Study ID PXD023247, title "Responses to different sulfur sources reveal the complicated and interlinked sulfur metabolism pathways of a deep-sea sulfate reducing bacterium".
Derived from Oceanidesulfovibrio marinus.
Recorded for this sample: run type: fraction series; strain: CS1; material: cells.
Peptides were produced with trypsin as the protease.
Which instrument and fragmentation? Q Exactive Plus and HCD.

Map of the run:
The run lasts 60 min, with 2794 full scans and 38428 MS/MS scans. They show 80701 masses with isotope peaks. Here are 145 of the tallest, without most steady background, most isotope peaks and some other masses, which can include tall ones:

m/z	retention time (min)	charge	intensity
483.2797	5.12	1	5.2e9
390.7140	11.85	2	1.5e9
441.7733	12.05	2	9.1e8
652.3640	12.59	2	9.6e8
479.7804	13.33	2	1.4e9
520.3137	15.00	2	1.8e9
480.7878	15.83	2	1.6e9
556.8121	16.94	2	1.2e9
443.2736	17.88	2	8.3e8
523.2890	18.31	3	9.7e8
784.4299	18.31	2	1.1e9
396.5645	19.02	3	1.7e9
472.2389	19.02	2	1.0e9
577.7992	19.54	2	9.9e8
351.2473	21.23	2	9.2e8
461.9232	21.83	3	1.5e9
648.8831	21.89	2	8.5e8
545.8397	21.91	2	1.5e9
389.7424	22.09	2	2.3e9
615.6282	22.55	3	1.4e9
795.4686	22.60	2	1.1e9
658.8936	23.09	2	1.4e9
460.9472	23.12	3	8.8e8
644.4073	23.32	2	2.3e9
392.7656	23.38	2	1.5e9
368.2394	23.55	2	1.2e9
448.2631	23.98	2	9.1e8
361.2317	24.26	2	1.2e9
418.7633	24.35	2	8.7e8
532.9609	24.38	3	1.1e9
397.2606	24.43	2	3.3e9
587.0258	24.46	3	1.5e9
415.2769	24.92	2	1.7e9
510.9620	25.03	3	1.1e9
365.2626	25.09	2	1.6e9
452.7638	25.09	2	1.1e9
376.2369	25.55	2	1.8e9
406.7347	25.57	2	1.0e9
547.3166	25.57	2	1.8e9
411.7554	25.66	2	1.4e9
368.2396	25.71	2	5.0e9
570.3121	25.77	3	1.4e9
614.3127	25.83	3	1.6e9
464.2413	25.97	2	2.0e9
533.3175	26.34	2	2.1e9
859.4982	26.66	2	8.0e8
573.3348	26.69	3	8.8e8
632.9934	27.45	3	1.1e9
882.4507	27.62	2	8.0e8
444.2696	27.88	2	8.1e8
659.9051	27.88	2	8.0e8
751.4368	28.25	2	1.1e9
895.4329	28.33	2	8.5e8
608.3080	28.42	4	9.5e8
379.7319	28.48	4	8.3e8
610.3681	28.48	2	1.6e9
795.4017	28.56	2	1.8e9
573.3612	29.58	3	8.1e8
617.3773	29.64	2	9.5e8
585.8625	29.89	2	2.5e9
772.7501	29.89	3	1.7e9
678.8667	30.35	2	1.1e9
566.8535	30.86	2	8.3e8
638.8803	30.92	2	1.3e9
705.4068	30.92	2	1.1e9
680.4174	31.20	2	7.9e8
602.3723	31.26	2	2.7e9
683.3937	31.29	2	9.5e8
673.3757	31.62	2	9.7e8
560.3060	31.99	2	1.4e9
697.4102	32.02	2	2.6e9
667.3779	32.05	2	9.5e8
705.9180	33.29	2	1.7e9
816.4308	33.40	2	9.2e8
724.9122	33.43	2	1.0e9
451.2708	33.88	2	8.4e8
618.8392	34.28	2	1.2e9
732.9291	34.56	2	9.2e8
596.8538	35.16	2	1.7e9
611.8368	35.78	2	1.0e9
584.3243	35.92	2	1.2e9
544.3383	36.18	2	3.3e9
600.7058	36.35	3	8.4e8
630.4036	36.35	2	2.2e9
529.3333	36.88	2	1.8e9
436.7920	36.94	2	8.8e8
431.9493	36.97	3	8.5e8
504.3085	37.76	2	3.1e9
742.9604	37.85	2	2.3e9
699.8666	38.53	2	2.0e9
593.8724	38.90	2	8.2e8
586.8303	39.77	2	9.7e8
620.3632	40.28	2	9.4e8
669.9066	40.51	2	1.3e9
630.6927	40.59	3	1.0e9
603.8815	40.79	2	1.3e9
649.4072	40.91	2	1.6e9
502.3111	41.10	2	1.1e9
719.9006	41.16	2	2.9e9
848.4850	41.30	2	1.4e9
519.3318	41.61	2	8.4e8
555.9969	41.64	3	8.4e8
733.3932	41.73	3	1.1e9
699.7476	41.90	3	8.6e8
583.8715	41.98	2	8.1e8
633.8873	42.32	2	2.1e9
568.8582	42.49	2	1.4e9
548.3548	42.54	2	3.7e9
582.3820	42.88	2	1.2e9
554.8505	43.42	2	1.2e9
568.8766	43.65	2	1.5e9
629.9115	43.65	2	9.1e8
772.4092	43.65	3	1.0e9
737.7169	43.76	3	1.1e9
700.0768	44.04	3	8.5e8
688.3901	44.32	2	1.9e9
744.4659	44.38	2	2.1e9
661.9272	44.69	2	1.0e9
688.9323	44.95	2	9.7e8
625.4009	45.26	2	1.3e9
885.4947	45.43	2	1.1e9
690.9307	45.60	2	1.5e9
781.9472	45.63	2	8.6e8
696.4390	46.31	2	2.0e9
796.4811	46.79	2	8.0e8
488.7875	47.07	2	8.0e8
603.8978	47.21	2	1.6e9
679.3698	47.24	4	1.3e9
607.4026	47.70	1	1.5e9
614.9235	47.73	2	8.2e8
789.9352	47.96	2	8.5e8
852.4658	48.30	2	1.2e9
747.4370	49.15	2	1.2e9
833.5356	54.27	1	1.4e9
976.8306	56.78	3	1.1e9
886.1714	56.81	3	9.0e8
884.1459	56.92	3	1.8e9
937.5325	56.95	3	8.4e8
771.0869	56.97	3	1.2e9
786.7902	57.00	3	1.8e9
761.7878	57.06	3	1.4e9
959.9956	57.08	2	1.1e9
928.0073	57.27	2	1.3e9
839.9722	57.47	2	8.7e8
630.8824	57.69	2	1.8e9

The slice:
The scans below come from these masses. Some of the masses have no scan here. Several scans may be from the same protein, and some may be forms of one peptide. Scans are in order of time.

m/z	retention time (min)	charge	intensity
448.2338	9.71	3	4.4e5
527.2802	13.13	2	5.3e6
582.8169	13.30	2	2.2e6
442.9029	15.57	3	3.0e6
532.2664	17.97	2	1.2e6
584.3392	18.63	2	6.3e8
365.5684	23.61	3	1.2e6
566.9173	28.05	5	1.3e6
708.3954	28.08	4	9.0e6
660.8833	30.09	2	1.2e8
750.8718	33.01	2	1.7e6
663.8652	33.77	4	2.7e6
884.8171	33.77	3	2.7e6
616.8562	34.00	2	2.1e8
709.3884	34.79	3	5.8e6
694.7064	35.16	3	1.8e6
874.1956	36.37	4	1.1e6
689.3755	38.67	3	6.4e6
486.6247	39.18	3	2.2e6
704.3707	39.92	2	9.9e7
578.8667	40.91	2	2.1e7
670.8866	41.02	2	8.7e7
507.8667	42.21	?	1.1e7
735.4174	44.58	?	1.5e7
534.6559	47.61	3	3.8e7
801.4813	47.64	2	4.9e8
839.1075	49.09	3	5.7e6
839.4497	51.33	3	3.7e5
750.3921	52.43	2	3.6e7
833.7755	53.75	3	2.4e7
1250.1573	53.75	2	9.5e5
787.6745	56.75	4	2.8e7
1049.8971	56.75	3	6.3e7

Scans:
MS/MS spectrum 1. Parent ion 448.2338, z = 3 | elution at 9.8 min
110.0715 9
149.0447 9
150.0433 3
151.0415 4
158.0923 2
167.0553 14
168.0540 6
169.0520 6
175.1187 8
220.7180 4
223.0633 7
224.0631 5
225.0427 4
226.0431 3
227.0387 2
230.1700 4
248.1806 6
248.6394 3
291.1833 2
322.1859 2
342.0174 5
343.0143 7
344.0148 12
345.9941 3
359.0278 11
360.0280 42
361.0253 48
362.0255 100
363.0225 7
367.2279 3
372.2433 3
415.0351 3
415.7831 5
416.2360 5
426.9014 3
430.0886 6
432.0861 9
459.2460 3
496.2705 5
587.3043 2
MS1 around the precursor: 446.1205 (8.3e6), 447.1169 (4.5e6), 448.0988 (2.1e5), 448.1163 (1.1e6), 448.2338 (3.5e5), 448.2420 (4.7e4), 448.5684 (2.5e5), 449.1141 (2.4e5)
What each peak is: 175.1187 (y1 +R), 322.1859 (y2 +F), 459.2460 (y3 +H), 587.3043 (y4 +Q), 367.2279 (b1 +[TMT6plex]-H), 496.2705 (b2 +E), 248.6394 (b2++), 158.0923 (y1-NH3), 426.9014 (prec-CH4SO+++), 110.0715 (immonium H), 230.1700 (tag ion)
Peptide: [TMT6plex]-HELM[Oxidation]QHFR (confidence 90%)

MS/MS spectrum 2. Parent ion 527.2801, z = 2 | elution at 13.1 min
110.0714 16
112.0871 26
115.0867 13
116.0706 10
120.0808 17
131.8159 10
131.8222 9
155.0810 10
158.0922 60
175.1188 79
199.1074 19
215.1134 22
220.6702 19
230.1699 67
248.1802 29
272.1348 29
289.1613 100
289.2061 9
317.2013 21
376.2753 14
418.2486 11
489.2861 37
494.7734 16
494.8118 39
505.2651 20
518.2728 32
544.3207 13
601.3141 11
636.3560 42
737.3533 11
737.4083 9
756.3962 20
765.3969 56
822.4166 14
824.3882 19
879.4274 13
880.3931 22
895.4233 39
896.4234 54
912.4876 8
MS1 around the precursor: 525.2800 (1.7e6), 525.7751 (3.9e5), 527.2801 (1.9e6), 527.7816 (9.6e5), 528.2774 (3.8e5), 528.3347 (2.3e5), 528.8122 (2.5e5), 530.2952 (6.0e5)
What each peak is: 175.1188 (y1 +R), 289.1613 (y3 +GG), 737.3533 (y7), 317.2013 (b1 +[TMT6plex]-S), 418.2486 (b2 +T), 489.2861 (b3 +A), 636.3560 (b4 +F), 765.3969 (b5 +E), 822.4166 (b6 +G), 158.0922 (y1-NH3), 215.1134 (y2-NH3), 272.1348 (y3-NH3), 289.2061 (a1), 518.2728 (prec-H2O++), 112.0871 (immonium R-NH3), 120.0808 (immonium F), 230.1699 (tag ion)
Peptide: [TMT6plex]-STAFEGGR (confidence 99%)

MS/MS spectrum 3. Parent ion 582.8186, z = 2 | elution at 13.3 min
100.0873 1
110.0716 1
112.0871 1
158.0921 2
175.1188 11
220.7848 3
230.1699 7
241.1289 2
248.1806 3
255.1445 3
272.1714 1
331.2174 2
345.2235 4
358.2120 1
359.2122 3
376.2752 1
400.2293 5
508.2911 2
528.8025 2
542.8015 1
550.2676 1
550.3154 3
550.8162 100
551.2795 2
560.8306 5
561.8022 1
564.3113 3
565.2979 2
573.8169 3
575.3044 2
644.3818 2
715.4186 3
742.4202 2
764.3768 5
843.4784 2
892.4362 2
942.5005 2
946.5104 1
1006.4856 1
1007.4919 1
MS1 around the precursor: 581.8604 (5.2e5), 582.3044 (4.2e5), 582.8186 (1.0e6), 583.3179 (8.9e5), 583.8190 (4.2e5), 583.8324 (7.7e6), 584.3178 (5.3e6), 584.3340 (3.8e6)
What each peak is: 175.1188 (y1 +R), 359.2122 (b1 +[TMT6plex]-E), 644.3818 (b4 +LTA), 715.4186 (b5 +A), 843.4784 (b6 +Q), 158.0921 (y1-NH3), 742.4202 (y7-CH4SO), 331.2174 (a1), 550.8162 (prec-CH4SO++), 112.0871 (immonium R-NH3), 230.1699 (tag ion)
Peptide: [TMT6plex]-ELTAAQM[Oxidation]R (confidence 80%); alternatively none of these (confidence 20%)

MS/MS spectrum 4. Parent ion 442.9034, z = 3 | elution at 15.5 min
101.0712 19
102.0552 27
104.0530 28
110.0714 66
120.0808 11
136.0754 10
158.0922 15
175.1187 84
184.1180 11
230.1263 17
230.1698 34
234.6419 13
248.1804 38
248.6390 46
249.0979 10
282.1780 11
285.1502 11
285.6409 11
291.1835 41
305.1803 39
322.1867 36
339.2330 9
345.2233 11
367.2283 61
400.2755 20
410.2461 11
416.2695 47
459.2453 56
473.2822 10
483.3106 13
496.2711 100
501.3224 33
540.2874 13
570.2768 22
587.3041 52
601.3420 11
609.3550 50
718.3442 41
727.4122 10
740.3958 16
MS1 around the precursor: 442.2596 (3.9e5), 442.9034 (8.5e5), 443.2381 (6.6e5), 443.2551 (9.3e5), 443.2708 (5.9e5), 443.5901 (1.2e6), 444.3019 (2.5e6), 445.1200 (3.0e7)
Relative to scan 1, the neutral mass is about 15.99 Da lighter. Recurring here: that scan's b1, b2, b2++, y1, y2, y3 and y4.
What each peak is: 175.1187 (y1 +R), 322.1867 (y2 +F), 459.2453 (y3 +H), 230.1263 (y3++), 587.3041 (y4 +Q), 718.3442 (y5 +M), 367.2283 (b1 +[TMT6plex]-H), 184.1180 (b1++), 496.2711 (b2 +E), 248.6390 (b2++), 609.3550 (b3 +L), 305.1803 (b3++), 740.3958 (b4 +M), 158.0922 (y1-NH3), 570.2768 (y4-NH3), 285.6409 (y4-NH3++), 339.2330 (a1), 101.0712 (immonium Q), 102.0552 (immonium E), 104.0530 (immonium M), 110.0714 (immonium H), 120.0808 (immonium F), 230.1698 (tag ion)
Peptide: [TMT6plex]-HELMQHFR (confidence 99%)

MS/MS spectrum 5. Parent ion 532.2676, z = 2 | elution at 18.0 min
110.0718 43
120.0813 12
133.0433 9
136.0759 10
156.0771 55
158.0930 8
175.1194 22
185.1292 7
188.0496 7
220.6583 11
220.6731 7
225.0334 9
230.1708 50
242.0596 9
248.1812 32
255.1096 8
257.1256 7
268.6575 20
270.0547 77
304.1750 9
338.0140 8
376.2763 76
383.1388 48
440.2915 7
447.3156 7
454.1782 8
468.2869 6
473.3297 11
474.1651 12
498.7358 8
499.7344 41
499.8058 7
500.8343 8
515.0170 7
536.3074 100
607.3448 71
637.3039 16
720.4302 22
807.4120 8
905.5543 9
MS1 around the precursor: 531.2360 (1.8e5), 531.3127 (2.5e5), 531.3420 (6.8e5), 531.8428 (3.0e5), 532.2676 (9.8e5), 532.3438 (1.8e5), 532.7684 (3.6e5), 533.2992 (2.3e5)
What each peak is: none
Peptide: no peptide assigned

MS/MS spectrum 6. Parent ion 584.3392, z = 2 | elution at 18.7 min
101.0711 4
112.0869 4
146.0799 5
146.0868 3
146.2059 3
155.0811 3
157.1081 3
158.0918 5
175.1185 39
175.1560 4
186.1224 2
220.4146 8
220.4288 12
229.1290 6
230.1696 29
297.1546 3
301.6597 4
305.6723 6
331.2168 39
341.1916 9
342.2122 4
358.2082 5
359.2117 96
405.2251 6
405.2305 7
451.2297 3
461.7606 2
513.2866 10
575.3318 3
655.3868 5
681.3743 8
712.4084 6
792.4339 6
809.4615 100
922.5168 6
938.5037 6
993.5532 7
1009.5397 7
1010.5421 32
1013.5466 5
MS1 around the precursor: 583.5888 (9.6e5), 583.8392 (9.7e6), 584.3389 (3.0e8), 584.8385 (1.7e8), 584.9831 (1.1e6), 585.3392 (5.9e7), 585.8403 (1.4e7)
What each peak is: 175.1185 (y1 +R), 655.3868 (y6), 712.4084 (y7 +G), 809.4615 (y8 +P), 405.2305 (y8++), 359.2117 (b1 +[TMT6plex]-E), 513.2866 (b3 +PG), 681.3743 (b5 +PA), 922.5168 (b7 +QL), 993.5532 (b8 +A), 157.1081 (y1-H2O), 158.0918 (y1-NH3), 229.1290 (y2-NH3), 342.2122 (y3-NH3), 792.4339 (y8-NH3), 331.2168 (a1), 575.3318 (prec-H2O++), 155.0811 (internal PG), 297.1546 (internal PAQ), 451.2297 (internal PGPAQ), 101.0711 (immonium Q), 112.0869 (immonium R-NH3), 230.1696 (tag ion)
Peptide: [TMT6plex]-EPGPAQLAR (confidence 90%)

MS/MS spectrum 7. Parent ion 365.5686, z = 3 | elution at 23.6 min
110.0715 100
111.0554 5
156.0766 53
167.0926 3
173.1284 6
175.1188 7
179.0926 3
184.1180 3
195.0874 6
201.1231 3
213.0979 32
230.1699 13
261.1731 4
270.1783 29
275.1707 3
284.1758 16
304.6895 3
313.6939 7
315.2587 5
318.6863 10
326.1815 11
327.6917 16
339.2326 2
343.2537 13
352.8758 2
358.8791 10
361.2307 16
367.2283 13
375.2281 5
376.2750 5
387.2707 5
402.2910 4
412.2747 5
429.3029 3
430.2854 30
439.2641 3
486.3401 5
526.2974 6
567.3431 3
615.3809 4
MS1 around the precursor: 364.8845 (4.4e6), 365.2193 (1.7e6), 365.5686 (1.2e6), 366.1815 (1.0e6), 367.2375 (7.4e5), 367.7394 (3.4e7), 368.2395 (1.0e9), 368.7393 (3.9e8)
What each peak is: 175.1188 (y1 +R), 387.2707 (y3 +IV), 486.3401 (y4 +V), 615.3809 (y5 +E), 367.2283 (b1 +[TMT6plex]-H), 184.1180 (b1++), 339.2326 (a1), 110.0715 (immonium H), 230.1699 (tag ion)
Peptide: [TMT6plex]-HIEVIVR (confidence 99%)

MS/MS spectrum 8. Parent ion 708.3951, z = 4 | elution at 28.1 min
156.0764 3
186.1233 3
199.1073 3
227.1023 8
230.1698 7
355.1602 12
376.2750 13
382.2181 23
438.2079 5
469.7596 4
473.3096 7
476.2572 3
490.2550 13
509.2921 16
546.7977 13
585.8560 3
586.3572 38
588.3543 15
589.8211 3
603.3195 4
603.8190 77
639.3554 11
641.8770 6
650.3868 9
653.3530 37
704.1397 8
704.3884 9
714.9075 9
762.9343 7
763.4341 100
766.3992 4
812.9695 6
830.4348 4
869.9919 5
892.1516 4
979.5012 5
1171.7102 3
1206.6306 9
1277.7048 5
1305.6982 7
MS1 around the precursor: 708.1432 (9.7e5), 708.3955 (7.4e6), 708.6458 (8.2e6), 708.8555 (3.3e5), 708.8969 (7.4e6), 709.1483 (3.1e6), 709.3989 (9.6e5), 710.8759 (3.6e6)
What each peak is: 376.2750 (y1 +K[TMT6plex]), 588.3543 (y3 +PD), 473.3096 (y4++ +K[TMT6plex]), 1171.7102 (y6 +PE), 586.3572 (y6++), 650.3868 (y7++ +Q), 714.9075 (y8++ +E), 509.2921 (y9+++ +P), 812.9695 (y10++ +V), 869.9919 (y11++ +N), 763.4341 (b4), 382.2181 (b4++), 979.5012 (b6 +SE), 490.2550 (b6++), 546.7977 (b7++ +I), 1206.6306 (b8 +N), 603.8190 (b8++), 1305.6982 (b9 +V), 653.3530 (b9++), 766.3992 (b11++ +PE), 830.4348 (b12++ +Q), 641.8770 (y7-NH3++), 1277.7048 (a9), 704.1397 (prec-NH3++++), 199.1073 (internal PE-CO), 227.1023 (internal PE), 355.1602 (internal PEQ), 230.1698 (tag ion), 704.3884 (prec-NH3++++ 13C)
Peptide: [TMT6plex]-RYVDSEINVPEQPEK[TMT6plex]PDK[TMT6plex] (confidence 99%)

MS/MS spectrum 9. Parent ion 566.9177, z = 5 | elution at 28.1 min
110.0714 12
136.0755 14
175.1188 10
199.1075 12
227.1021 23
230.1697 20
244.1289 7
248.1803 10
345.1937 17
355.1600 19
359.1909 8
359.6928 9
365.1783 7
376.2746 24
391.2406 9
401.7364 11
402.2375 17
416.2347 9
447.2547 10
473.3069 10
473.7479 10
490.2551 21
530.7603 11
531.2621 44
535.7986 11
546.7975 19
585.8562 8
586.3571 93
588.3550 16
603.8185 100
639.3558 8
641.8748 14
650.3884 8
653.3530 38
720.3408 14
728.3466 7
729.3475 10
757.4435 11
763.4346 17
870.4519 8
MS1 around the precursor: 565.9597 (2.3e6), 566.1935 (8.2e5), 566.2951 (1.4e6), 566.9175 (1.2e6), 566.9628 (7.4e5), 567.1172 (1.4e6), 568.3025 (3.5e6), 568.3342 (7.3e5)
The same neutral mass as scan 8, at another charge and at about the same time. The peaks in common include scan 8's b7++, b8++, b9++, y1, y3, y4++, y6++ and y7++.
What each peak is: 376.2746 (y1 +K[TMT6plex]), 588.3550 (y3 +PD), 473.3069 (y4++ +K[TMT6plex]), 586.3571 (y6++ +PE), 391.2406 (y6+++), 650.3884 (y7++ +Q), 763.4346 (b4), 490.2551 (b6++ +SE), 546.7975 (b7++ +I), 603.8185 (b8++ +N), 653.3530 (b9++ +V), 641.8748 (y7-NH3++), 199.1075 (internal PE-CO), 227.1021 (internal PE), 355.1600 (internal PEQ), 136.0755 (immonium Y), 230.1697 (tag ion)
Peptide: [TMT6plex]-RYVDSEINVPEQPEK[TMT6plex]PDK[TMT6plex] (confidence 99%)

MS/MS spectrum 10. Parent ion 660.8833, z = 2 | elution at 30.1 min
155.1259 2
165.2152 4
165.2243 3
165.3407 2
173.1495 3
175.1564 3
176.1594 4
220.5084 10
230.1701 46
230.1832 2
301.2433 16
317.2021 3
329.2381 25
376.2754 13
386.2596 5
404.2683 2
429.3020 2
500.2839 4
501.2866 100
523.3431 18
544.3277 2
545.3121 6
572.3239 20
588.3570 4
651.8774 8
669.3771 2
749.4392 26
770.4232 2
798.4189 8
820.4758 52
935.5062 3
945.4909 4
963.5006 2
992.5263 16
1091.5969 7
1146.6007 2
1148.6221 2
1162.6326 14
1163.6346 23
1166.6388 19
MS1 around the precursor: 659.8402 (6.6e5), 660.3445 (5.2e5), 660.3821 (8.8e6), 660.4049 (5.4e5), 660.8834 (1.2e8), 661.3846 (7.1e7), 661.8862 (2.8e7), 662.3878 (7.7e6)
What each peak is: 376.2754 (y1 +K[TMT6plex]), 523.3431 (y2 +F), 749.4392 (y4 +PE), 820.4758 (y5 +A), 935.5062 (y6 +D), 992.5263 (y7 +G), 329.2381 (b1 +[TMT6plex]-V), 386.2596 (b2 +G), 501.2866 (b3 +D), 572.3239 (b4 +A), 669.3771 (b5 +P), 798.4189 (b6 +E), 945.4909 (b7 +F), 301.2433 (a1), 544.3277 (a4), 770.4232 (a6), 651.8774 (prec-H2O++), 230.1701 (tag ion)
Peptide: [TMT6plex]-VGDAPEFK[TMT6plex] (confidence 99%)

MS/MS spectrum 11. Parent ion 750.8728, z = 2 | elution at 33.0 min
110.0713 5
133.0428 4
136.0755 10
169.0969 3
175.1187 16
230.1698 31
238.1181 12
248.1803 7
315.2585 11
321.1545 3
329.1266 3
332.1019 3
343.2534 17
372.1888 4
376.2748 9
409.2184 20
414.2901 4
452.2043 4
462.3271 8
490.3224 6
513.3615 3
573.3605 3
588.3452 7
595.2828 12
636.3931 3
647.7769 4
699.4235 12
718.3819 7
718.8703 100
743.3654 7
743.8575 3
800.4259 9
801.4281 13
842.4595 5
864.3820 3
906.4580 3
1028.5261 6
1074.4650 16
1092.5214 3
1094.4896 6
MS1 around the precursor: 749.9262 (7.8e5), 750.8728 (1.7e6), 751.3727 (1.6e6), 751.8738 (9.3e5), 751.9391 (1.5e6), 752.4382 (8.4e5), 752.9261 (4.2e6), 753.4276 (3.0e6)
What each peak is: 175.1187 (y1 +R), 409.2184 (y3 +AY), 595.2828 (y5 +AD), 864.3820 (y8 +GPD), 343.2534 (b1 +[TMT6plex]-I), 490.3224 (b2 +F), 906.4580 (b6), 1092.5214 (b8 +AD), 321.1545 (y2-NH3), 1094.4896 (y10-CH4SO), 573.3605 (b3-CH4SO), 842.4595 (b6-CH4SO), 1028.5261 (b8-CH4SO), 315.2585 (a1), 462.3271 (a2), 718.8703 (prec-CH4SO++), 136.0755 (immonium Y), 230.1698 (tag ion)
Peptide: [TMT6plex]-IFM[Oxidation]GPDADAYR (confidence 99%)

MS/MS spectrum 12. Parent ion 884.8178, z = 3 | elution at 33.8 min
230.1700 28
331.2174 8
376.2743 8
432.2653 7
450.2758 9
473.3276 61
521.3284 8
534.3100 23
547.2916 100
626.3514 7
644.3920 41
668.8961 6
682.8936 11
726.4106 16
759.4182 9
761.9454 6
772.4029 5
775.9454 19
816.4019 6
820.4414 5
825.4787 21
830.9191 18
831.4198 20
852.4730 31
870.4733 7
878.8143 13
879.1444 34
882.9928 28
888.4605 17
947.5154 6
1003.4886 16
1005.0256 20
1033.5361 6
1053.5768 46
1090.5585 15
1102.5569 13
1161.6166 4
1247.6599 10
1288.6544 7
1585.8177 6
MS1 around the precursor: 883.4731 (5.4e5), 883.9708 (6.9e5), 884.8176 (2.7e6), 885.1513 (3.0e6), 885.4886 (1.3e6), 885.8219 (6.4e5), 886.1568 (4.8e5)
What each peak is: 376.2743 (y1 +K[TMT6plex]), 473.3276 (y2 +P), 644.3920 (y4 +GN), 759.4182 (y5 +D), 888.4605 (y6 +E), 1003.4886 (y7 +D), 1102.5569 (y8 +V), 1288.6544 (y10 +SV), 1585.8177 (y13 +PSI), 1053.5768 (y15++ +YK[TMT6plex]), 1161.6166 (y17++ +TN[Deamidated]), 331.2174 (b1 +[TMT6plex]-T), 432.2653 (b2 +T), 547.2916 (b3 +N[Deamidated]), 534.3100 (b5++ +YK[TMT6plex]), 626.3514 (b7++ +PS), 682.8936 (b8++ +I), 726.4106 (b9++ +S), 775.9454 (b10++ +V), 825.4787 (b11++ +V), 882.9928 (b12++ +D), 947.5154 (b13++ +E), 1005.0256 (b14++ +D), 1033.5361 (b15++ +G), 1090.5585 (b16++ +N), 878.8143 (prec-H2O+++), 879.1444 (prec-NH3+++), 521.3284 (internal YK[TMT6plex]), 230.1700 (tag ion)
Peptide: [TMT6plex]-TTN[Deamidated]YK[TMT6plex]PSISVVDEDGNPK[TMT6plex] (confidence 99%)

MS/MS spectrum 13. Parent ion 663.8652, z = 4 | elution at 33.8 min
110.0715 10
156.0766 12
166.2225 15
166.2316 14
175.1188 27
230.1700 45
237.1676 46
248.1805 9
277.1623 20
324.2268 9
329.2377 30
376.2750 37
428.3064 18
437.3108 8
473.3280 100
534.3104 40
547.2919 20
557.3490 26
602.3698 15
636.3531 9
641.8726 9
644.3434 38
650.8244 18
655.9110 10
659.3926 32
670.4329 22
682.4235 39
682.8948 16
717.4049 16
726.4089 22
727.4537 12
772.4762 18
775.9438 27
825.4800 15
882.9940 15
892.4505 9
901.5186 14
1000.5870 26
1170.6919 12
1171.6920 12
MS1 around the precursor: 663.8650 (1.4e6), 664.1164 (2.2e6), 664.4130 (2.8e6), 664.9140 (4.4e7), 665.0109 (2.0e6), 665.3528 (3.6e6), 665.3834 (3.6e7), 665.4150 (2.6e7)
The same neutral mass as scan 12, at another charge and at about the same time. The peaks in common include scan 12's b5++, b8++, b9++, b10++, b11++, b12++, y1 and y2.
What each peak is: 376.2750 (y1 +K[TMT6plex]), 473.3280 (y2 +P), 237.1676 (y2++), 547.2919 (b3 +[TMT6plex]-TTN[Deamidated]), 534.3104 (b5++ +YK[TMT6plex]), 682.8948 (b8++ +PSI), 726.4089 (b9++ +S), 775.9438 (b10++ +V), 825.4800 (b11++ +V), 882.9940 (b12++ +D), 717.4049 (b9-H2O++), 636.3531 (internal N[Deamidated]YK[TMT6plex]), 230.1700 (tag ion)
Peptide: [TMT6plex]-TTN[Deamidated]YK[TMT6plex]PSISVVDEDGNPK[TMT6plex] (confidence 95%)

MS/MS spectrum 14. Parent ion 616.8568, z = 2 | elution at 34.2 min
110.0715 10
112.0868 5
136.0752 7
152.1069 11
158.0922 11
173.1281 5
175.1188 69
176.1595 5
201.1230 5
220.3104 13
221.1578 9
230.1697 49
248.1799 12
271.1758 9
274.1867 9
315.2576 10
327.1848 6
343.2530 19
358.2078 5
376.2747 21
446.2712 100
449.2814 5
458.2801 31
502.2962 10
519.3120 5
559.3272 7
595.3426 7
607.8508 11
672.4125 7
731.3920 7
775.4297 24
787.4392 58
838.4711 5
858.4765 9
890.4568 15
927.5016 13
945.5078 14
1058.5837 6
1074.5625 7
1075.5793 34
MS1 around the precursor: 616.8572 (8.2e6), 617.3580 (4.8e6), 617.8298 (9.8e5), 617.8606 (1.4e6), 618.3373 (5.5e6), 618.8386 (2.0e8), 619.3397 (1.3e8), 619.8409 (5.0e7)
What each peak is: 175.1188 (y1 +R), 446.2712 (y4 +ASI), 775.4297 (y7 +TLD), 890.4568 (y8 +D), 343.2530 (b1 +[TMT6plex]-I), 458.2801 (b2 +D), 559.3272 (b3 +T), 672.4125 (b4 +L), 787.4392 (b5 +D), 858.4765 (b6 +A), 945.5078 (b7 +S), 1058.5837 (b8 +I), 158.0922 (y1-NH3), 271.1758 (y2-NH3), 358.2078 (y3-NH3), 927.5016 (b7-H2O), 315.2576 (a1), 607.8508 (prec-H2O++), 173.1281 (internal SI-CO), 201.1230 (internal SI), 112.0868 (immonium R-NH3), 230.1697 (tag ion)
Peptide: [TMT6plex]-IDTLDASIR (confidence 99%)

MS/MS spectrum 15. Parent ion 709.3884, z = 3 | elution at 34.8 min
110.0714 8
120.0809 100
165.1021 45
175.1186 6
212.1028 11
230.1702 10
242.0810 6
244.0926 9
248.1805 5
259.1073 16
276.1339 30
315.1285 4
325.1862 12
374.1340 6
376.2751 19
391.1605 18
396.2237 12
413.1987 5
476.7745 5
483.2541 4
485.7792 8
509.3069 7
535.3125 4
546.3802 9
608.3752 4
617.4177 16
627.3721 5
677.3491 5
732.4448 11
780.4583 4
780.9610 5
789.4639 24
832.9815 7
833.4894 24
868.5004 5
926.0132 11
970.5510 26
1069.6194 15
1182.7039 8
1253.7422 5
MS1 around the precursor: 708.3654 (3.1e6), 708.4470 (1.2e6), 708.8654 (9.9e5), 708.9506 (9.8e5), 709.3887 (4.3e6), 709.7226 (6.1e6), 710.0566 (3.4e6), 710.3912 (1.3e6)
What each peak is: 376.2751 (y1 +K[TMT6plex]), 546.3802 (y3 +GI), 617.4177 (y4 +A), 732.4448 (y5 +D), 833.4894 (y6 +T), 970.5510 (y7 +H), 485.7792 (y7++), 1069.6194 (y8 +V), 535.3125 (y8++), 1182.7039 (y9 +I), 1253.7422 (y10 +A), 627.3721 (y10++), 789.4639 (y13++ +PNL), 832.9815 (y14++ +S), 868.5004 (y15++ +A), 926.0132 (y16++ +D), 276.1339 (b2 +FQ), 391.1605 (b3 +D), 476.7745 (y7-H2O++), 780.4583 (y13-H2O++), 259.1073 (b2-NH3), 374.1340 (b3-NH3), 212.1028 (internal PN), 244.0926 (internal QD), 315.1285 (internal QDA), 325.1862 (internal PNL), 396.2237 (internal PNLA), 509.3069 (internal PNLAI), 608.3752 (internal PNLAIV), 110.0714 (immonium H), 120.0809 (immonium F), 230.1702 (tag ion), 780.9610 (y13-H2O++ 13C)
Peptide: FQDASPNLAIVHTDAGIK[TMT6plex] (confidence 99%)

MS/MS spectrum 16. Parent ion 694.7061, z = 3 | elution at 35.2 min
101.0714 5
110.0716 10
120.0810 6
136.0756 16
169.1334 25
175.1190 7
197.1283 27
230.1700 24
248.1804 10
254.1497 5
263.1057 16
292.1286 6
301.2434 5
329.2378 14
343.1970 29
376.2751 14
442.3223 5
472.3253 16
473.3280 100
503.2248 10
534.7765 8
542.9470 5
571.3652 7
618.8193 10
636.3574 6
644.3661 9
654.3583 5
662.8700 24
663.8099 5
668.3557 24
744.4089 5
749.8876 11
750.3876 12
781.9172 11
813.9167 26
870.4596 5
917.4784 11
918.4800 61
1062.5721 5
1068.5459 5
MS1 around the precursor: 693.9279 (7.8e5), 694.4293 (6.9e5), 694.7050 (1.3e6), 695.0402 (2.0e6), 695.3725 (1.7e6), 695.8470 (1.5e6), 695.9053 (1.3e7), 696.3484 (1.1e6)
What each peak is: 343.1970 (y4), 1068.5459 (b7), 534.7765 (b7++), 618.8193 (b9++ +PA), 668.3557 (b10++ +V), 749.8876 (b11++ +Y), 813.9167 (b12++ +Q), 870.4596 (b13++ +L), 254.1497 (internal PVG), 101.0714 (immonium Q), 110.0716 (immonium H), 136.0756 (immonium Y), 230.1700 (tag ion), 750.3876 (b11++ 13C)
Peptide: [TMT6plex]-M[Oxidation]RPDSHVPAVYQLPVGA (confidence 90%)

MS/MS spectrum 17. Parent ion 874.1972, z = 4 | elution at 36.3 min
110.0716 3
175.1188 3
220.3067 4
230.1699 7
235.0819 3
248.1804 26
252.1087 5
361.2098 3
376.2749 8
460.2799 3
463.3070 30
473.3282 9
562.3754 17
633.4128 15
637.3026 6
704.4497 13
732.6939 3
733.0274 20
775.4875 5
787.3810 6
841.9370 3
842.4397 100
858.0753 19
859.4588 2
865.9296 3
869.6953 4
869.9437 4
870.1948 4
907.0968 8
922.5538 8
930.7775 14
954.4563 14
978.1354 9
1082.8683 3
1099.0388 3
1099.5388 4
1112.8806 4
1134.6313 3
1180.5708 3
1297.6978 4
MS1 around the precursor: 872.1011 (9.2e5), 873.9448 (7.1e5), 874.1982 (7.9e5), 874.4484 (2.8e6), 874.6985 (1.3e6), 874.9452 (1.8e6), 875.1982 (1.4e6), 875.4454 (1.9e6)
What each peak is: 376.2749 (y1 +K[TMT6plex]), 463.3070 (y2 +S), 562.3754 (y3 +V), 633.4128 (y4 +A), 704.4497 (y5 +A), 775.4875 (y6 +A), 922.5538 (y7 +F), 1134.6313 (y9 +PD), 1297.6978 (y10 +Y), 110.0716 (immonium H), 230.1699 (tag ion)
Peptide: [TMT6plex]-VK[TMT6plex]YEDLGTHTTESC[Carbamidomethyl]DYPDFAAAVSK[TMT6plex] with an M+2 precursor (confidence 90%)

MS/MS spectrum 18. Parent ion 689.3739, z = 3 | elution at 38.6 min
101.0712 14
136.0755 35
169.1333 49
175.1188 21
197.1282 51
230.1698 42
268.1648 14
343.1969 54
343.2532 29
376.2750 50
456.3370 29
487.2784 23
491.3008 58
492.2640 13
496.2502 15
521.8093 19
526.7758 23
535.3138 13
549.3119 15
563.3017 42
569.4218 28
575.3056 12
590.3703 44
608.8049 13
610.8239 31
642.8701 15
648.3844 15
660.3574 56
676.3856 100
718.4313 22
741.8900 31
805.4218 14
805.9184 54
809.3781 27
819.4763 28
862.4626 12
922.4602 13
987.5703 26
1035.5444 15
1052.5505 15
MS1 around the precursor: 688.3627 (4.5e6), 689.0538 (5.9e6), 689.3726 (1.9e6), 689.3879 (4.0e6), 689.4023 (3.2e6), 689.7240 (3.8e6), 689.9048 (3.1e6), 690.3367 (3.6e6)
Against scan 16, this peptide measures about 16.00 Da lighter. Recurring here: scan 16's y4. Shifted by that mass, divided by the ion's charge: scan 16's b7 to 1052.5505, b7++ to 526.7758, b9++ to 610.8239, b10++ to 660.3574, b11++ to 741.8900.
What each peak is: 343.1969 (y4), 1052.5505 (b7), 526.7758 (b7++), 575.3056 (b8++ +P), 610.8239 (b9++ +A), 660.3574 (b10++ +V), 741.8900 (b11++ +Y), 805.9184 (b12++ +Q), 862.4626 (b13++ +L), 268.1648 (internal VPA), 101.0712 (immonium Q), 136.0755 (immonium Y), 230.1698 (tag ion)
Peptide: [TMT6plex]-MRPDSHVPAVYQLPVGA (confidence 90%)

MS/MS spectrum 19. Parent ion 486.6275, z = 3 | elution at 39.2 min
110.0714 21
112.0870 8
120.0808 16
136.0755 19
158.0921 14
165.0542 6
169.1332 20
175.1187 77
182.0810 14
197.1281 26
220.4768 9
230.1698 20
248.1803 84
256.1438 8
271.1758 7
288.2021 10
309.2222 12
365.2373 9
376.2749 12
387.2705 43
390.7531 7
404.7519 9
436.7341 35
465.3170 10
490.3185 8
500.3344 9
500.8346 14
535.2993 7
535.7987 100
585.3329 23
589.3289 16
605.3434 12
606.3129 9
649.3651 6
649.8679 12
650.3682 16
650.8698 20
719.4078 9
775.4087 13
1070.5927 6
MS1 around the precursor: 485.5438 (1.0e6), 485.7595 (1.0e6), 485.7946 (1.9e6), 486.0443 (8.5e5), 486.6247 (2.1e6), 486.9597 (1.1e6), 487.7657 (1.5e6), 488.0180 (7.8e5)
What each peak is: none
Peptide: unidentified

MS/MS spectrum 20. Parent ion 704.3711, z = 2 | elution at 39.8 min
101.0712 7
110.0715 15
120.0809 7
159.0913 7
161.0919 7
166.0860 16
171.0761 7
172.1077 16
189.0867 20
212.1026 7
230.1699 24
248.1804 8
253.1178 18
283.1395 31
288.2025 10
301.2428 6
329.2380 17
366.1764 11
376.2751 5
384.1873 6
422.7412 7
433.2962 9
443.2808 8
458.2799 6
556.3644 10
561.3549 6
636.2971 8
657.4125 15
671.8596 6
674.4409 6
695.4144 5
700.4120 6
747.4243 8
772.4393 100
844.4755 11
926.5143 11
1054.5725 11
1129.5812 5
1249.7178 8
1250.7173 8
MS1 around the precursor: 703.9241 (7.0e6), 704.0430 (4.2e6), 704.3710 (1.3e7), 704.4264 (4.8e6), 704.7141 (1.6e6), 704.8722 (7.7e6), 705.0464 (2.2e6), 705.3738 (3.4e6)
What each peak is: 166.0860 (y1 +F), 253.1178 (y2 +S), 636.2971 (y6), 329.2380 (b1 +[TMT6plex]-V), 443.2808 (b2 +N), 556.3644 (b3 +I), 657.4125 (b4 +T), 772.4393 (b5 +D), 926.5143 (b7 +PG), 1054.5725 (b8 +Q), 301.2428 (a1), 161.0919 (internal TS-CO), 171.0761 (internal TS-H2O), 189.0867 (internal TS), 283.1395 (internal PGQ), 384.1873 (internal PGQT), 101.0712 (immonium Q), 120.0809 (immonium F), 230.1699 (tag ion)
Peptide: [TMT6plex]-VNITDPGQTSF (confidence 99%)

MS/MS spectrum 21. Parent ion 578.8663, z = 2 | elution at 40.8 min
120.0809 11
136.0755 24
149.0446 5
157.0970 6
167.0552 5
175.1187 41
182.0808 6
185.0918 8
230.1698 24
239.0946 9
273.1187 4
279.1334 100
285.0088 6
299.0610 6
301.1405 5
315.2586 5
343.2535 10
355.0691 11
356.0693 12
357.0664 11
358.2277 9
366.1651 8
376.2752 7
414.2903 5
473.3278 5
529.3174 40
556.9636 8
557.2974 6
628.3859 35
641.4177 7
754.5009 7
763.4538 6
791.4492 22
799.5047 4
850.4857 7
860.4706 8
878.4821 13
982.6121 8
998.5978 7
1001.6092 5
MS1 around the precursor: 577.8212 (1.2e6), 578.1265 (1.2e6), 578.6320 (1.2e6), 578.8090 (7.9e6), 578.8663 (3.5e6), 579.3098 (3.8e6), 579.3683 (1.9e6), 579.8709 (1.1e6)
What each peak is: 175.1187 (y1 +R), 799.5047 (y7), 358.2277 (b1 +[TMT6plex]-Q), 641.4177 (b4 +LGL), 754.5009 (b5 +L), 982.6121 (b7 +ID), 273.1187 (y2-NH3), 230.1698 (tag ion)
Peptide: [TMT6plex]-QLGLLIDR (confidence 99%)

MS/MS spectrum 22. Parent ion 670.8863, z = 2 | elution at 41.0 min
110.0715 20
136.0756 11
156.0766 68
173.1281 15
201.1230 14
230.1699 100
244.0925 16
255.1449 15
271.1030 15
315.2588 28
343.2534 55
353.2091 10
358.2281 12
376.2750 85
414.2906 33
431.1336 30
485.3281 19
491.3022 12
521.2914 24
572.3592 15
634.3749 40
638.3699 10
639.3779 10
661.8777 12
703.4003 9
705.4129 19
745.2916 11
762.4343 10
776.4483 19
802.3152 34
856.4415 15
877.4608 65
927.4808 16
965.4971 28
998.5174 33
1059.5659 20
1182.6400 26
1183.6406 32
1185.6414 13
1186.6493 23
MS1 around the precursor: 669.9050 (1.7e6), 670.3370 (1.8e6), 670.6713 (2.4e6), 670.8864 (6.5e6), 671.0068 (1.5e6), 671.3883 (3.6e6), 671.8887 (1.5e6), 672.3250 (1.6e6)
What each peak is: 376.2750 (y1 +K[TMT6plex]), 491.3022 (y2 +D), 638.3699 (y3 +F), 856.4415 (y5 +SM), 927.4808 (y6 +A), 998.5174 (y7 +A), 343.2534 (b1 +[TMT6plex]-I), 414.2906 (b2 +A), 485.3281 (b3 +A), 572.3592 (b4 +S), 703.4003 (b5 +M), 965.4971 (b7 +FD), 315.2588 (a1), 661.8777 (prec-H2O++), 230.1699 (tag ion)
Peptide: [TMT6plex]-IAASMFDK[TMT6plex] (confidence 99%)

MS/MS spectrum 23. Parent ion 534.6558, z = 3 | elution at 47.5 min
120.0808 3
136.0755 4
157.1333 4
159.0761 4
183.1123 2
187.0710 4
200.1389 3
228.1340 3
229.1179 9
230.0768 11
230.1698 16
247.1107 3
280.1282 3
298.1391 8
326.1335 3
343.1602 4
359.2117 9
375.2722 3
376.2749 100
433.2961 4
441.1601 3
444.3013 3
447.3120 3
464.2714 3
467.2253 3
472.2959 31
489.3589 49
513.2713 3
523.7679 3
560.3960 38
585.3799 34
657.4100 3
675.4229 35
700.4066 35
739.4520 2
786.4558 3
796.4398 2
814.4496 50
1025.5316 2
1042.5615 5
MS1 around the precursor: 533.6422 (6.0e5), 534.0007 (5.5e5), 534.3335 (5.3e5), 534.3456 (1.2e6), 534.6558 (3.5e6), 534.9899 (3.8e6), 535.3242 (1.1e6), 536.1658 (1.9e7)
What each peak is: 376.2749 (y1 +K[TMT6plex]), 489.3589 (y2 +L), 560.3960 (y3 +A), 675.4229 (y4 +D), 359.2117 (b1 +[TMT6plex]-E), 472.2959 (b2 +I), 585.3799 (b3 +I), 700.4066 (b4 +D), 814.4496 (b5 +N), 1042.5615 (b7 +LD), 657.4100 (y4-H2O), 796.4398 (b5-H2O), 1025.5316 (b7-NH3), 444.3013 (a2), 786.4558 (a5), 159.0761 (internal DA-CO), 187.0710 (internal DA), 200.1389 (internal NL-CO), 228.1340 (internal NL), 229.1179 (internal ID), 230.0768 (internal DN), 343.1602 (internal IDN), 230.1698 (tag ion)
Peptide: [TMT6plex]-EIIDNLDALK[TMT6plex] (confidence 99%)

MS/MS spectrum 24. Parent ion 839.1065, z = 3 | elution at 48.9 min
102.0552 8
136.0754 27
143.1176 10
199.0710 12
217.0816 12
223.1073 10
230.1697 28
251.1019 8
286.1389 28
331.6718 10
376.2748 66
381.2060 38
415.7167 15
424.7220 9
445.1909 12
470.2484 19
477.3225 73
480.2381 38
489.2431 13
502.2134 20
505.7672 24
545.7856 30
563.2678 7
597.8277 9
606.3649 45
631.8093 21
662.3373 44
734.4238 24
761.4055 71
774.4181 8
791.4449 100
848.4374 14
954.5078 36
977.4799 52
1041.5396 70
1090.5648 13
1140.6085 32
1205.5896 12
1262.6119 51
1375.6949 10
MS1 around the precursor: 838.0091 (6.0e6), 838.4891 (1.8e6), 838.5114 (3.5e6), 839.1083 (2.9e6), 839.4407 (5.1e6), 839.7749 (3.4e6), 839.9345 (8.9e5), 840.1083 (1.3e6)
What each peak is: 376.2748 (y1 +K[TMT6plex]), 477.3225 (y2 +T), 606.3649 (y3 +E), 734.4238 (y4 +Q), 791.4449 (y5 +G), 954.5078 (y6 +Y), 1041.5396 (y7 +S), 1140.6085 (y8 +V), 563.2678 (b3 +[TMT6plex]-DM[Oxidation]A), 662.3373 (b4 +V), 761.4055 (b5 +V), 848.4374 (b6 +S), 977.4799 (b7 +E), 1090.5648 (b8 +I), 1205.5896 (b9 +D), 1262.6119 (b10 +G), 1375.6949 (b11 +I), 774.4181 (y5-NH3), 199.0710 (internal SE-H2O), 217.0816 (internal SE), 223.1073 (internal SY-CO), 251.1019 (internal SY), 286.1389 (internal IDG), 445.1909 (internal SEID), 102.0552 (immonium E), 136.0754 (immonium Y), 230.1697 (tag ion)
Peptide: [TMT6plex]-DM[Oxidation]AVVSEIDGIVSYGQETK[TMT6plex] (confidence 99%)

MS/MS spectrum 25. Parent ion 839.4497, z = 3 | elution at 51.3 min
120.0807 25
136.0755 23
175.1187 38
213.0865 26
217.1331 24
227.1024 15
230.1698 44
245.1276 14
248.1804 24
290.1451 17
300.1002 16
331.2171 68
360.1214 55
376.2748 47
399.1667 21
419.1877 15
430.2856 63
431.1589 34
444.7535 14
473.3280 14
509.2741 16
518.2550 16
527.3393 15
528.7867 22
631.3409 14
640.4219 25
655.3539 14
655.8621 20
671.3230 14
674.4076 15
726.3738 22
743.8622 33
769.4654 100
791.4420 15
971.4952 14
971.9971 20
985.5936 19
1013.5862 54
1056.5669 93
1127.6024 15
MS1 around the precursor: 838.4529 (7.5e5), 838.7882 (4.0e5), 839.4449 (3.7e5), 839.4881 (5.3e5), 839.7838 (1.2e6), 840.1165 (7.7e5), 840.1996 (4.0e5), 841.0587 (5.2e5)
What each peak is: 376.2748 (y1 +K[TMT6plex]), 791.4420 (y5), 655.8621 (y10++), 136.0755 (immonium Y), 230.1698 (tag ion)
Peptide: [TMT6plex]-DM[Oxidation]AVVSEIDGIVSYGQETK[TMT6plex] with an M+1 precursor (confidence 15%); alternatively [TMT6plex]-SIDEMTENLK[TMT6plex]K[TMT6plex]EMSSS (confidence 10%); alternatively none of these (confidence 75%)

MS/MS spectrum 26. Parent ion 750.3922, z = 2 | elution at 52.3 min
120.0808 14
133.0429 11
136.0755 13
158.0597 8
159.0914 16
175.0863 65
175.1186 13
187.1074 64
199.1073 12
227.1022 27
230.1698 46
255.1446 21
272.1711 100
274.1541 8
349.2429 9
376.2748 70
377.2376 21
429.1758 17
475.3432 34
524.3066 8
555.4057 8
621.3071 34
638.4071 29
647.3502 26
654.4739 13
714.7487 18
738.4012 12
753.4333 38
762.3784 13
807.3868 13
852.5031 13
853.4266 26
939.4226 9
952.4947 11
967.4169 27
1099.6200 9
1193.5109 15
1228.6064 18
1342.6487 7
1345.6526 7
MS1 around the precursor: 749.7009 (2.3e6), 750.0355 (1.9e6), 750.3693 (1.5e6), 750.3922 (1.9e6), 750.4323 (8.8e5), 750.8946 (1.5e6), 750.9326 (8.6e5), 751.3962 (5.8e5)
What each peak is: 175.1186 (y1 +R), 272.1711 (y2 +P), 647.3502 (y5 +VFE), 762.3784 (y6 +D), 377.2376 (b1 +[TMT6plex]-F), 524.3066 (b2 +F), 738.4012 (b4 +VD), 853.4266 (b5 +D), 952.4947 (b6 +V), 1228.6064 (b8 +FE), 255.1446 (y2-NH3), 349.2429 (a1), 120.0808 (immonium F), 230.1698 (tag ion)
Peptide: [TMT6plex]-FFVDDVFEPR (confidence 99%)

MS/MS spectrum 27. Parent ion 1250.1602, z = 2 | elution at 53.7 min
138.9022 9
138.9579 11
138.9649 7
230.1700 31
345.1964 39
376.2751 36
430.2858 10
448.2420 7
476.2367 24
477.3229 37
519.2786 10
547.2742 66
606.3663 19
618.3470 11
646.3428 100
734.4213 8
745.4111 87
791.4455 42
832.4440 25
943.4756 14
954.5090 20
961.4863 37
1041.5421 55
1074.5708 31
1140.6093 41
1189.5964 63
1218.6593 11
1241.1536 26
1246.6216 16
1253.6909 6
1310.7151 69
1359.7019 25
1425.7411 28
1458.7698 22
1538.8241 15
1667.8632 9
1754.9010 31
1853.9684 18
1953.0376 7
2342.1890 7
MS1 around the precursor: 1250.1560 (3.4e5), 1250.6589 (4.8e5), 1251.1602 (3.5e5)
Relative to scan 24, this peptide measures about 15.99 Da lighter. Recurring here: that scan's y1, y2, y3, y4, y5, y6, y7 and y8. Moved by the same mass: scan 24's b3 to 547.2742, b4 to 646.3428, b5 to 745.4111, b6 to 832.4440, b7 to 961.4863.
What each peak is: 376.2751 (y1 +K[TMT6plex]), 477.3229 (y2 +T), 606.3663 (y3 +E), 734.4213 (y4 +Q), 791.4455 (y5 +G), 954.5090 (y6 +Y), 1041.5421 (y7 +S), 1140.6093 (y8 +V), 1253.6909 (y9 +I), 1310.7151 (y10 +G), 1425.7411 (y11 +D), 1538.8241 (y12 +I), 1667.8632 (y13 +E), 1754.9010 (y14 +S), 1853.9684 (y15 +V), 1953.0376 (y16 +V), 345.1964 (b1 +[TMT6plex]-D), 476.2367 (b2 +M), 547.2742 (b3 +A), 646.3428 (b4 +V), 745.4111 (b5 +V), 832.4440 (b6 +S), 961.4863 (b7 +E), 1074.5708 (b8 +I), 1189.5964 (b9 +D), 1246.6216 (b10 +G), 1359.7019 (b11 +I), 1458.7698 (b12 +V), 618.3470 (y9-H2O++), 943.4756 (b7-H2O), 448.2420 (a2), 519.2786 (a3), 1241.1536 (prec-H2O++), 230.1700 (tag ion)
Peptide: [TMT6plex]-DMAVVSEIDGIVSYGQETK[TMT6plex] (confidence 99%)

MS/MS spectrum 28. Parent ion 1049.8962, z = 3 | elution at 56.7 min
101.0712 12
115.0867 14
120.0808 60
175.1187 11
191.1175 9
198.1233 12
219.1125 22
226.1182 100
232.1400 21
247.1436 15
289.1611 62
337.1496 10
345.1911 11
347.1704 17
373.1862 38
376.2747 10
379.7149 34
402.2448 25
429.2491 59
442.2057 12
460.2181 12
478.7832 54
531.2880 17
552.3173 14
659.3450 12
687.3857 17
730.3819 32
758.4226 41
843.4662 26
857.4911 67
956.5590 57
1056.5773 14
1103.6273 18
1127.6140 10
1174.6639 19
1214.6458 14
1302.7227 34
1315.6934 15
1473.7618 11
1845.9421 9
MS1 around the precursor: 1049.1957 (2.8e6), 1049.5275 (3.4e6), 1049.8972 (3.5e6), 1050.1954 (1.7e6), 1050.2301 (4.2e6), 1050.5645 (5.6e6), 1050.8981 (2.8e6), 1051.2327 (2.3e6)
What each peak is: 175.1187 (y1 +R), 232.1400 (y2 +G), 289.1611 (y3 +G), 402.2448 (y4 +I), 531.2880 (y5 +E), 659.3450 (y6 +Q), 730.3819 (y7 +A), 843.4662 (y8 +I), 1056.5773 (y10 +NV), 1127.6140 (y11 +A), 1214.6458 (y12 +S), 1315.6934 (y13 +T), 1473.7618 (y15 +SA), 1845.9421 (y18 +PQF), 687.3857 (b4), 758.4226 (b5 +A), 857.4911 (b6 +V), 956.5590 (b7 +V), 1103.6273 (b8 +F), 1174.6639 (b9 +A), 1302.7227 (b10 +Q), 191.1175 (internal FA-CO), 198.1233 (internal QP-CO), 219.1125 (internal FA), 226.1182 (internal QP), 247.1436 (internal VF), 347.1704 (internal FAQ), 373.1862 (internal PQF), 460.2181 (internal PQFS), 101.0712 (immonium Q), 120.0808 (immonium F)
Peptide: [TMT6plex]-TENIAVVFAQPQFSATSANVIAQEIGGR (confidence 99%)

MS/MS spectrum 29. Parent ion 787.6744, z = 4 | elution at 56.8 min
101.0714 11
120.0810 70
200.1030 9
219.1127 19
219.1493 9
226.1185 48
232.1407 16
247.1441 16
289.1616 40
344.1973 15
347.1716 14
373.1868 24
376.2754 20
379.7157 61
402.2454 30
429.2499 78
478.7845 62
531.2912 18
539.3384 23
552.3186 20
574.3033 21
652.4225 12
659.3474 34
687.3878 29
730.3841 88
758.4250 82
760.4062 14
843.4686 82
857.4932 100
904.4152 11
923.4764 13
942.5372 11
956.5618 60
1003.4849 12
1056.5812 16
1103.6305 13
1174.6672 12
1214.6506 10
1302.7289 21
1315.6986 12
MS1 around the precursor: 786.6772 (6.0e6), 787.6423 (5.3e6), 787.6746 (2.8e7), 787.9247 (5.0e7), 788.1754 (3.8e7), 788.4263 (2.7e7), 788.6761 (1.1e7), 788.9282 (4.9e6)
The same neutral mass as scan 28, at another charge and at about the same time. Recurring here: scan 28's y4, y5, y6, y7, y8, y10, y12 and y13.
What each peak is: 232.1407 (y2 +GR), 289.1616 (y3 +G), 402.2454 (y4 +I), 531.2912 (y5 +E), 659.3474 (y6 +Q), 730.3841 (y7 +A), 843.4686 (y8 +I), 942.5372 (y9 +V), 1056.5812 (y10 +N), 1214.6506 (y12 +SA), 1315.6986 (y13 +T), 923.4764 (y18++), 574.3033 (b3 +[TMT6plex]-TEN), 687.3878 (b4 +I), 758.4250 (b5 +A), 857.4932 (b6 +V), 956.5618 (b7 +V), 1103.6305 (b8 +F), 1174.6672 (b9 +A), 1302.7289 (b10 +Q), 200.1030 (internal AQ), 219.1127 (internal FA), 219.1493 (internal VF-CO), 226.1185 (internal QP), 247.1441 (internal VF), 347.1716 (internal FAQ), 373.1868 (internal PQF), 101.0714 (immonium Q), 120.0810 (immonium F)
Peptide: [TMT6plex]-TENIAVVFAQPQFSATSANVIAQEIGGR (confidence 99%)

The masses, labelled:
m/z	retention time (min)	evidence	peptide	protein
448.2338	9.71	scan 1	[TMT6plex]-HELM[Oxidation]QHFR	rlmE
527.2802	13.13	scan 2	[TMT6plex]-STAFEGGR	rpiB
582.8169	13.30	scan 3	[TMT6plex]-ELTAAQM[Oxidation]R (uncertain)	hflX, if the peptide is right
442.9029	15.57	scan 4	[TMT6plex]-HELMQHFR	rlmE
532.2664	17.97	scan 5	unlabelled	-
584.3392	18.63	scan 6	[TMT6plex]-EPGPAQLAR	ABC transporter substrate-binding protein (A0ABX6NM38)
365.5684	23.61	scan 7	[TMT6plex]-HIEVIVR	rpoC
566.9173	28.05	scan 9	[TMT6plex]-RYVDSEINVPEQPEK[TMT6plex]PDK[TMT6plex]	rpoC
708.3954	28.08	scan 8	[TMT6plex]-RYVDSEINVPEQPEK[TMT6plex]PDK[TMT6plex]	rpoC
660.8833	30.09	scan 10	[TMT6plex]-VGDAPEFK[TMT6plex]	Class I SAM-dependent methyltransferase (A0ABX6NEI6)
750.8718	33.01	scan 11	[TMT6plex]-IFM[Oxidation]GPDADAYR	rlmE
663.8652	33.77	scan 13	[TMT6plex]-TTN[Deamidated]YK[TMT6plex]PSISVVDEDGNPK[TMT6plex]	rpoC
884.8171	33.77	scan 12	[TMT6plex]-TTN[Deamidated]YK[TMT6plex]PSISVVDEDGNPK[TMT6plex]	rpoC
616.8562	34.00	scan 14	[TMT6plex]-IDTLDASIR	ABC transporter substrate-binding protein (A0ABX6NM38)
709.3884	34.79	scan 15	FQDASPNLAIVHTDAGIK[TMT6plex]	ABC transporter substrate-binding protein (A0ABX6NM38)
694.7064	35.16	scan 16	[TMT6plex]-M[Oxidation]RPDSHVPAVYQLPVGA	rpoC
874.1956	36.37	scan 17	[TMT6plex]-VK[TMT6plex]YEDLGTHTTESC[Carbamidomethyl]DYPDFAAAVSK[TMT6plex] with an M+2 precursor	rpiB
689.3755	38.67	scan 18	[TMT6plex]-MRPDSHVPAVYQLPVGA	rpoC
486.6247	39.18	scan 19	unlabelled	-
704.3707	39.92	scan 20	[TMT6plex]-VNITDPGQTSF	rpoC
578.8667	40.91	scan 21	[TMT6plex]-QLGLLIDR	hflX
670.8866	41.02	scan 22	[TMT6plex]-IAASMFDK[TMT6plex]	Class I SAM-dependent methyltransferase (A0ABX6NEI6)
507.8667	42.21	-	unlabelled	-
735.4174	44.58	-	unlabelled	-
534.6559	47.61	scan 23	[TMT6plex]-EIIDNLDALK[TMT6plex]	rpiB
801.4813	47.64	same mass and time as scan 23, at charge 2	[TMT6plex]-EIIDNLDALK[TMT6plex]	rpiB
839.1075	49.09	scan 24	[TMT6plex]-DM[Oxidation]AVVSEIDGIVSYGQETK[TMT6plex]	rpoC
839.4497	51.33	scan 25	[TMT6plex]-DM[Oxidation]AVVSEIDGIVSYGQETK[TMT6plex] with an M+1 precursor (only a guess)	rpoC, if the peptide is right
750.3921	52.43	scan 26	[TMT6plex]-FFVDDVFEPR	rlmE
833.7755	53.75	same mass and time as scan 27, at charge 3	[TMT6plex]-DMAVVSEIDGIVSYGQETK[TMT6plex]	rpoC
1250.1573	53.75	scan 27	[TMT6plex]-DMAVVSEIDGIVSYGQETK[TMT6plex]	rpoC
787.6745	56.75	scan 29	[TMT6plex]-TENIAVVFAQPQFSATSANVIAQEIGGR	ABC transporter substrate-binding protein (A0ABX6NM38)
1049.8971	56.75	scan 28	[TMT6plex]-TENIAVVFAQPQFSATSANVIAQEIGGR	ABC transporter substrate-binding protein (A0ABX6NM38)

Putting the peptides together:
- Scans 1, 4, 11 and 26: 3 peptides of Ribosomal RNA large subunit methyltransferase E (rlmE, A0A6P1ZIQ4). These scans cover residues 83-92 and 152-170 of its 200 residues.
- Scans 2, 17 and 23: 3 peptides of Ribose 5-phosphate isomerase B (rpiB, A0A6P1ZMN2). These scans cover residues 24-58 and 132-139 of its 155 residues.
- Scans 6, 14, 15, 28 and 29: 4 peptides of ABC transporter substrate-binding protein (E8L03_20295, A0ABX6NM38). These scans cover residues 92-109, 207-215, 255-263 and 270-297 of its 325 residues.
- Scans 7, 8, 9, 12, 13, 16, 18, 20, 24 and 27: 6 peptides of DNA-directed RNA polymerase subunit beta' (rpoC, A0A6P1ZI03). These scans cover residues 1060-1094, 1141-1159, 1240-1246, 1252-1262 and 1353-1370 of its 1384 residues. Scan 25 may belong here too.
- Scans 10 and 22: 2 peptides of Class I SAM-dependent methyltransferase (E8L03_08670, A0ABX6NEI6). These scans cover residues 129-136 and 203-210 of its 268 residues.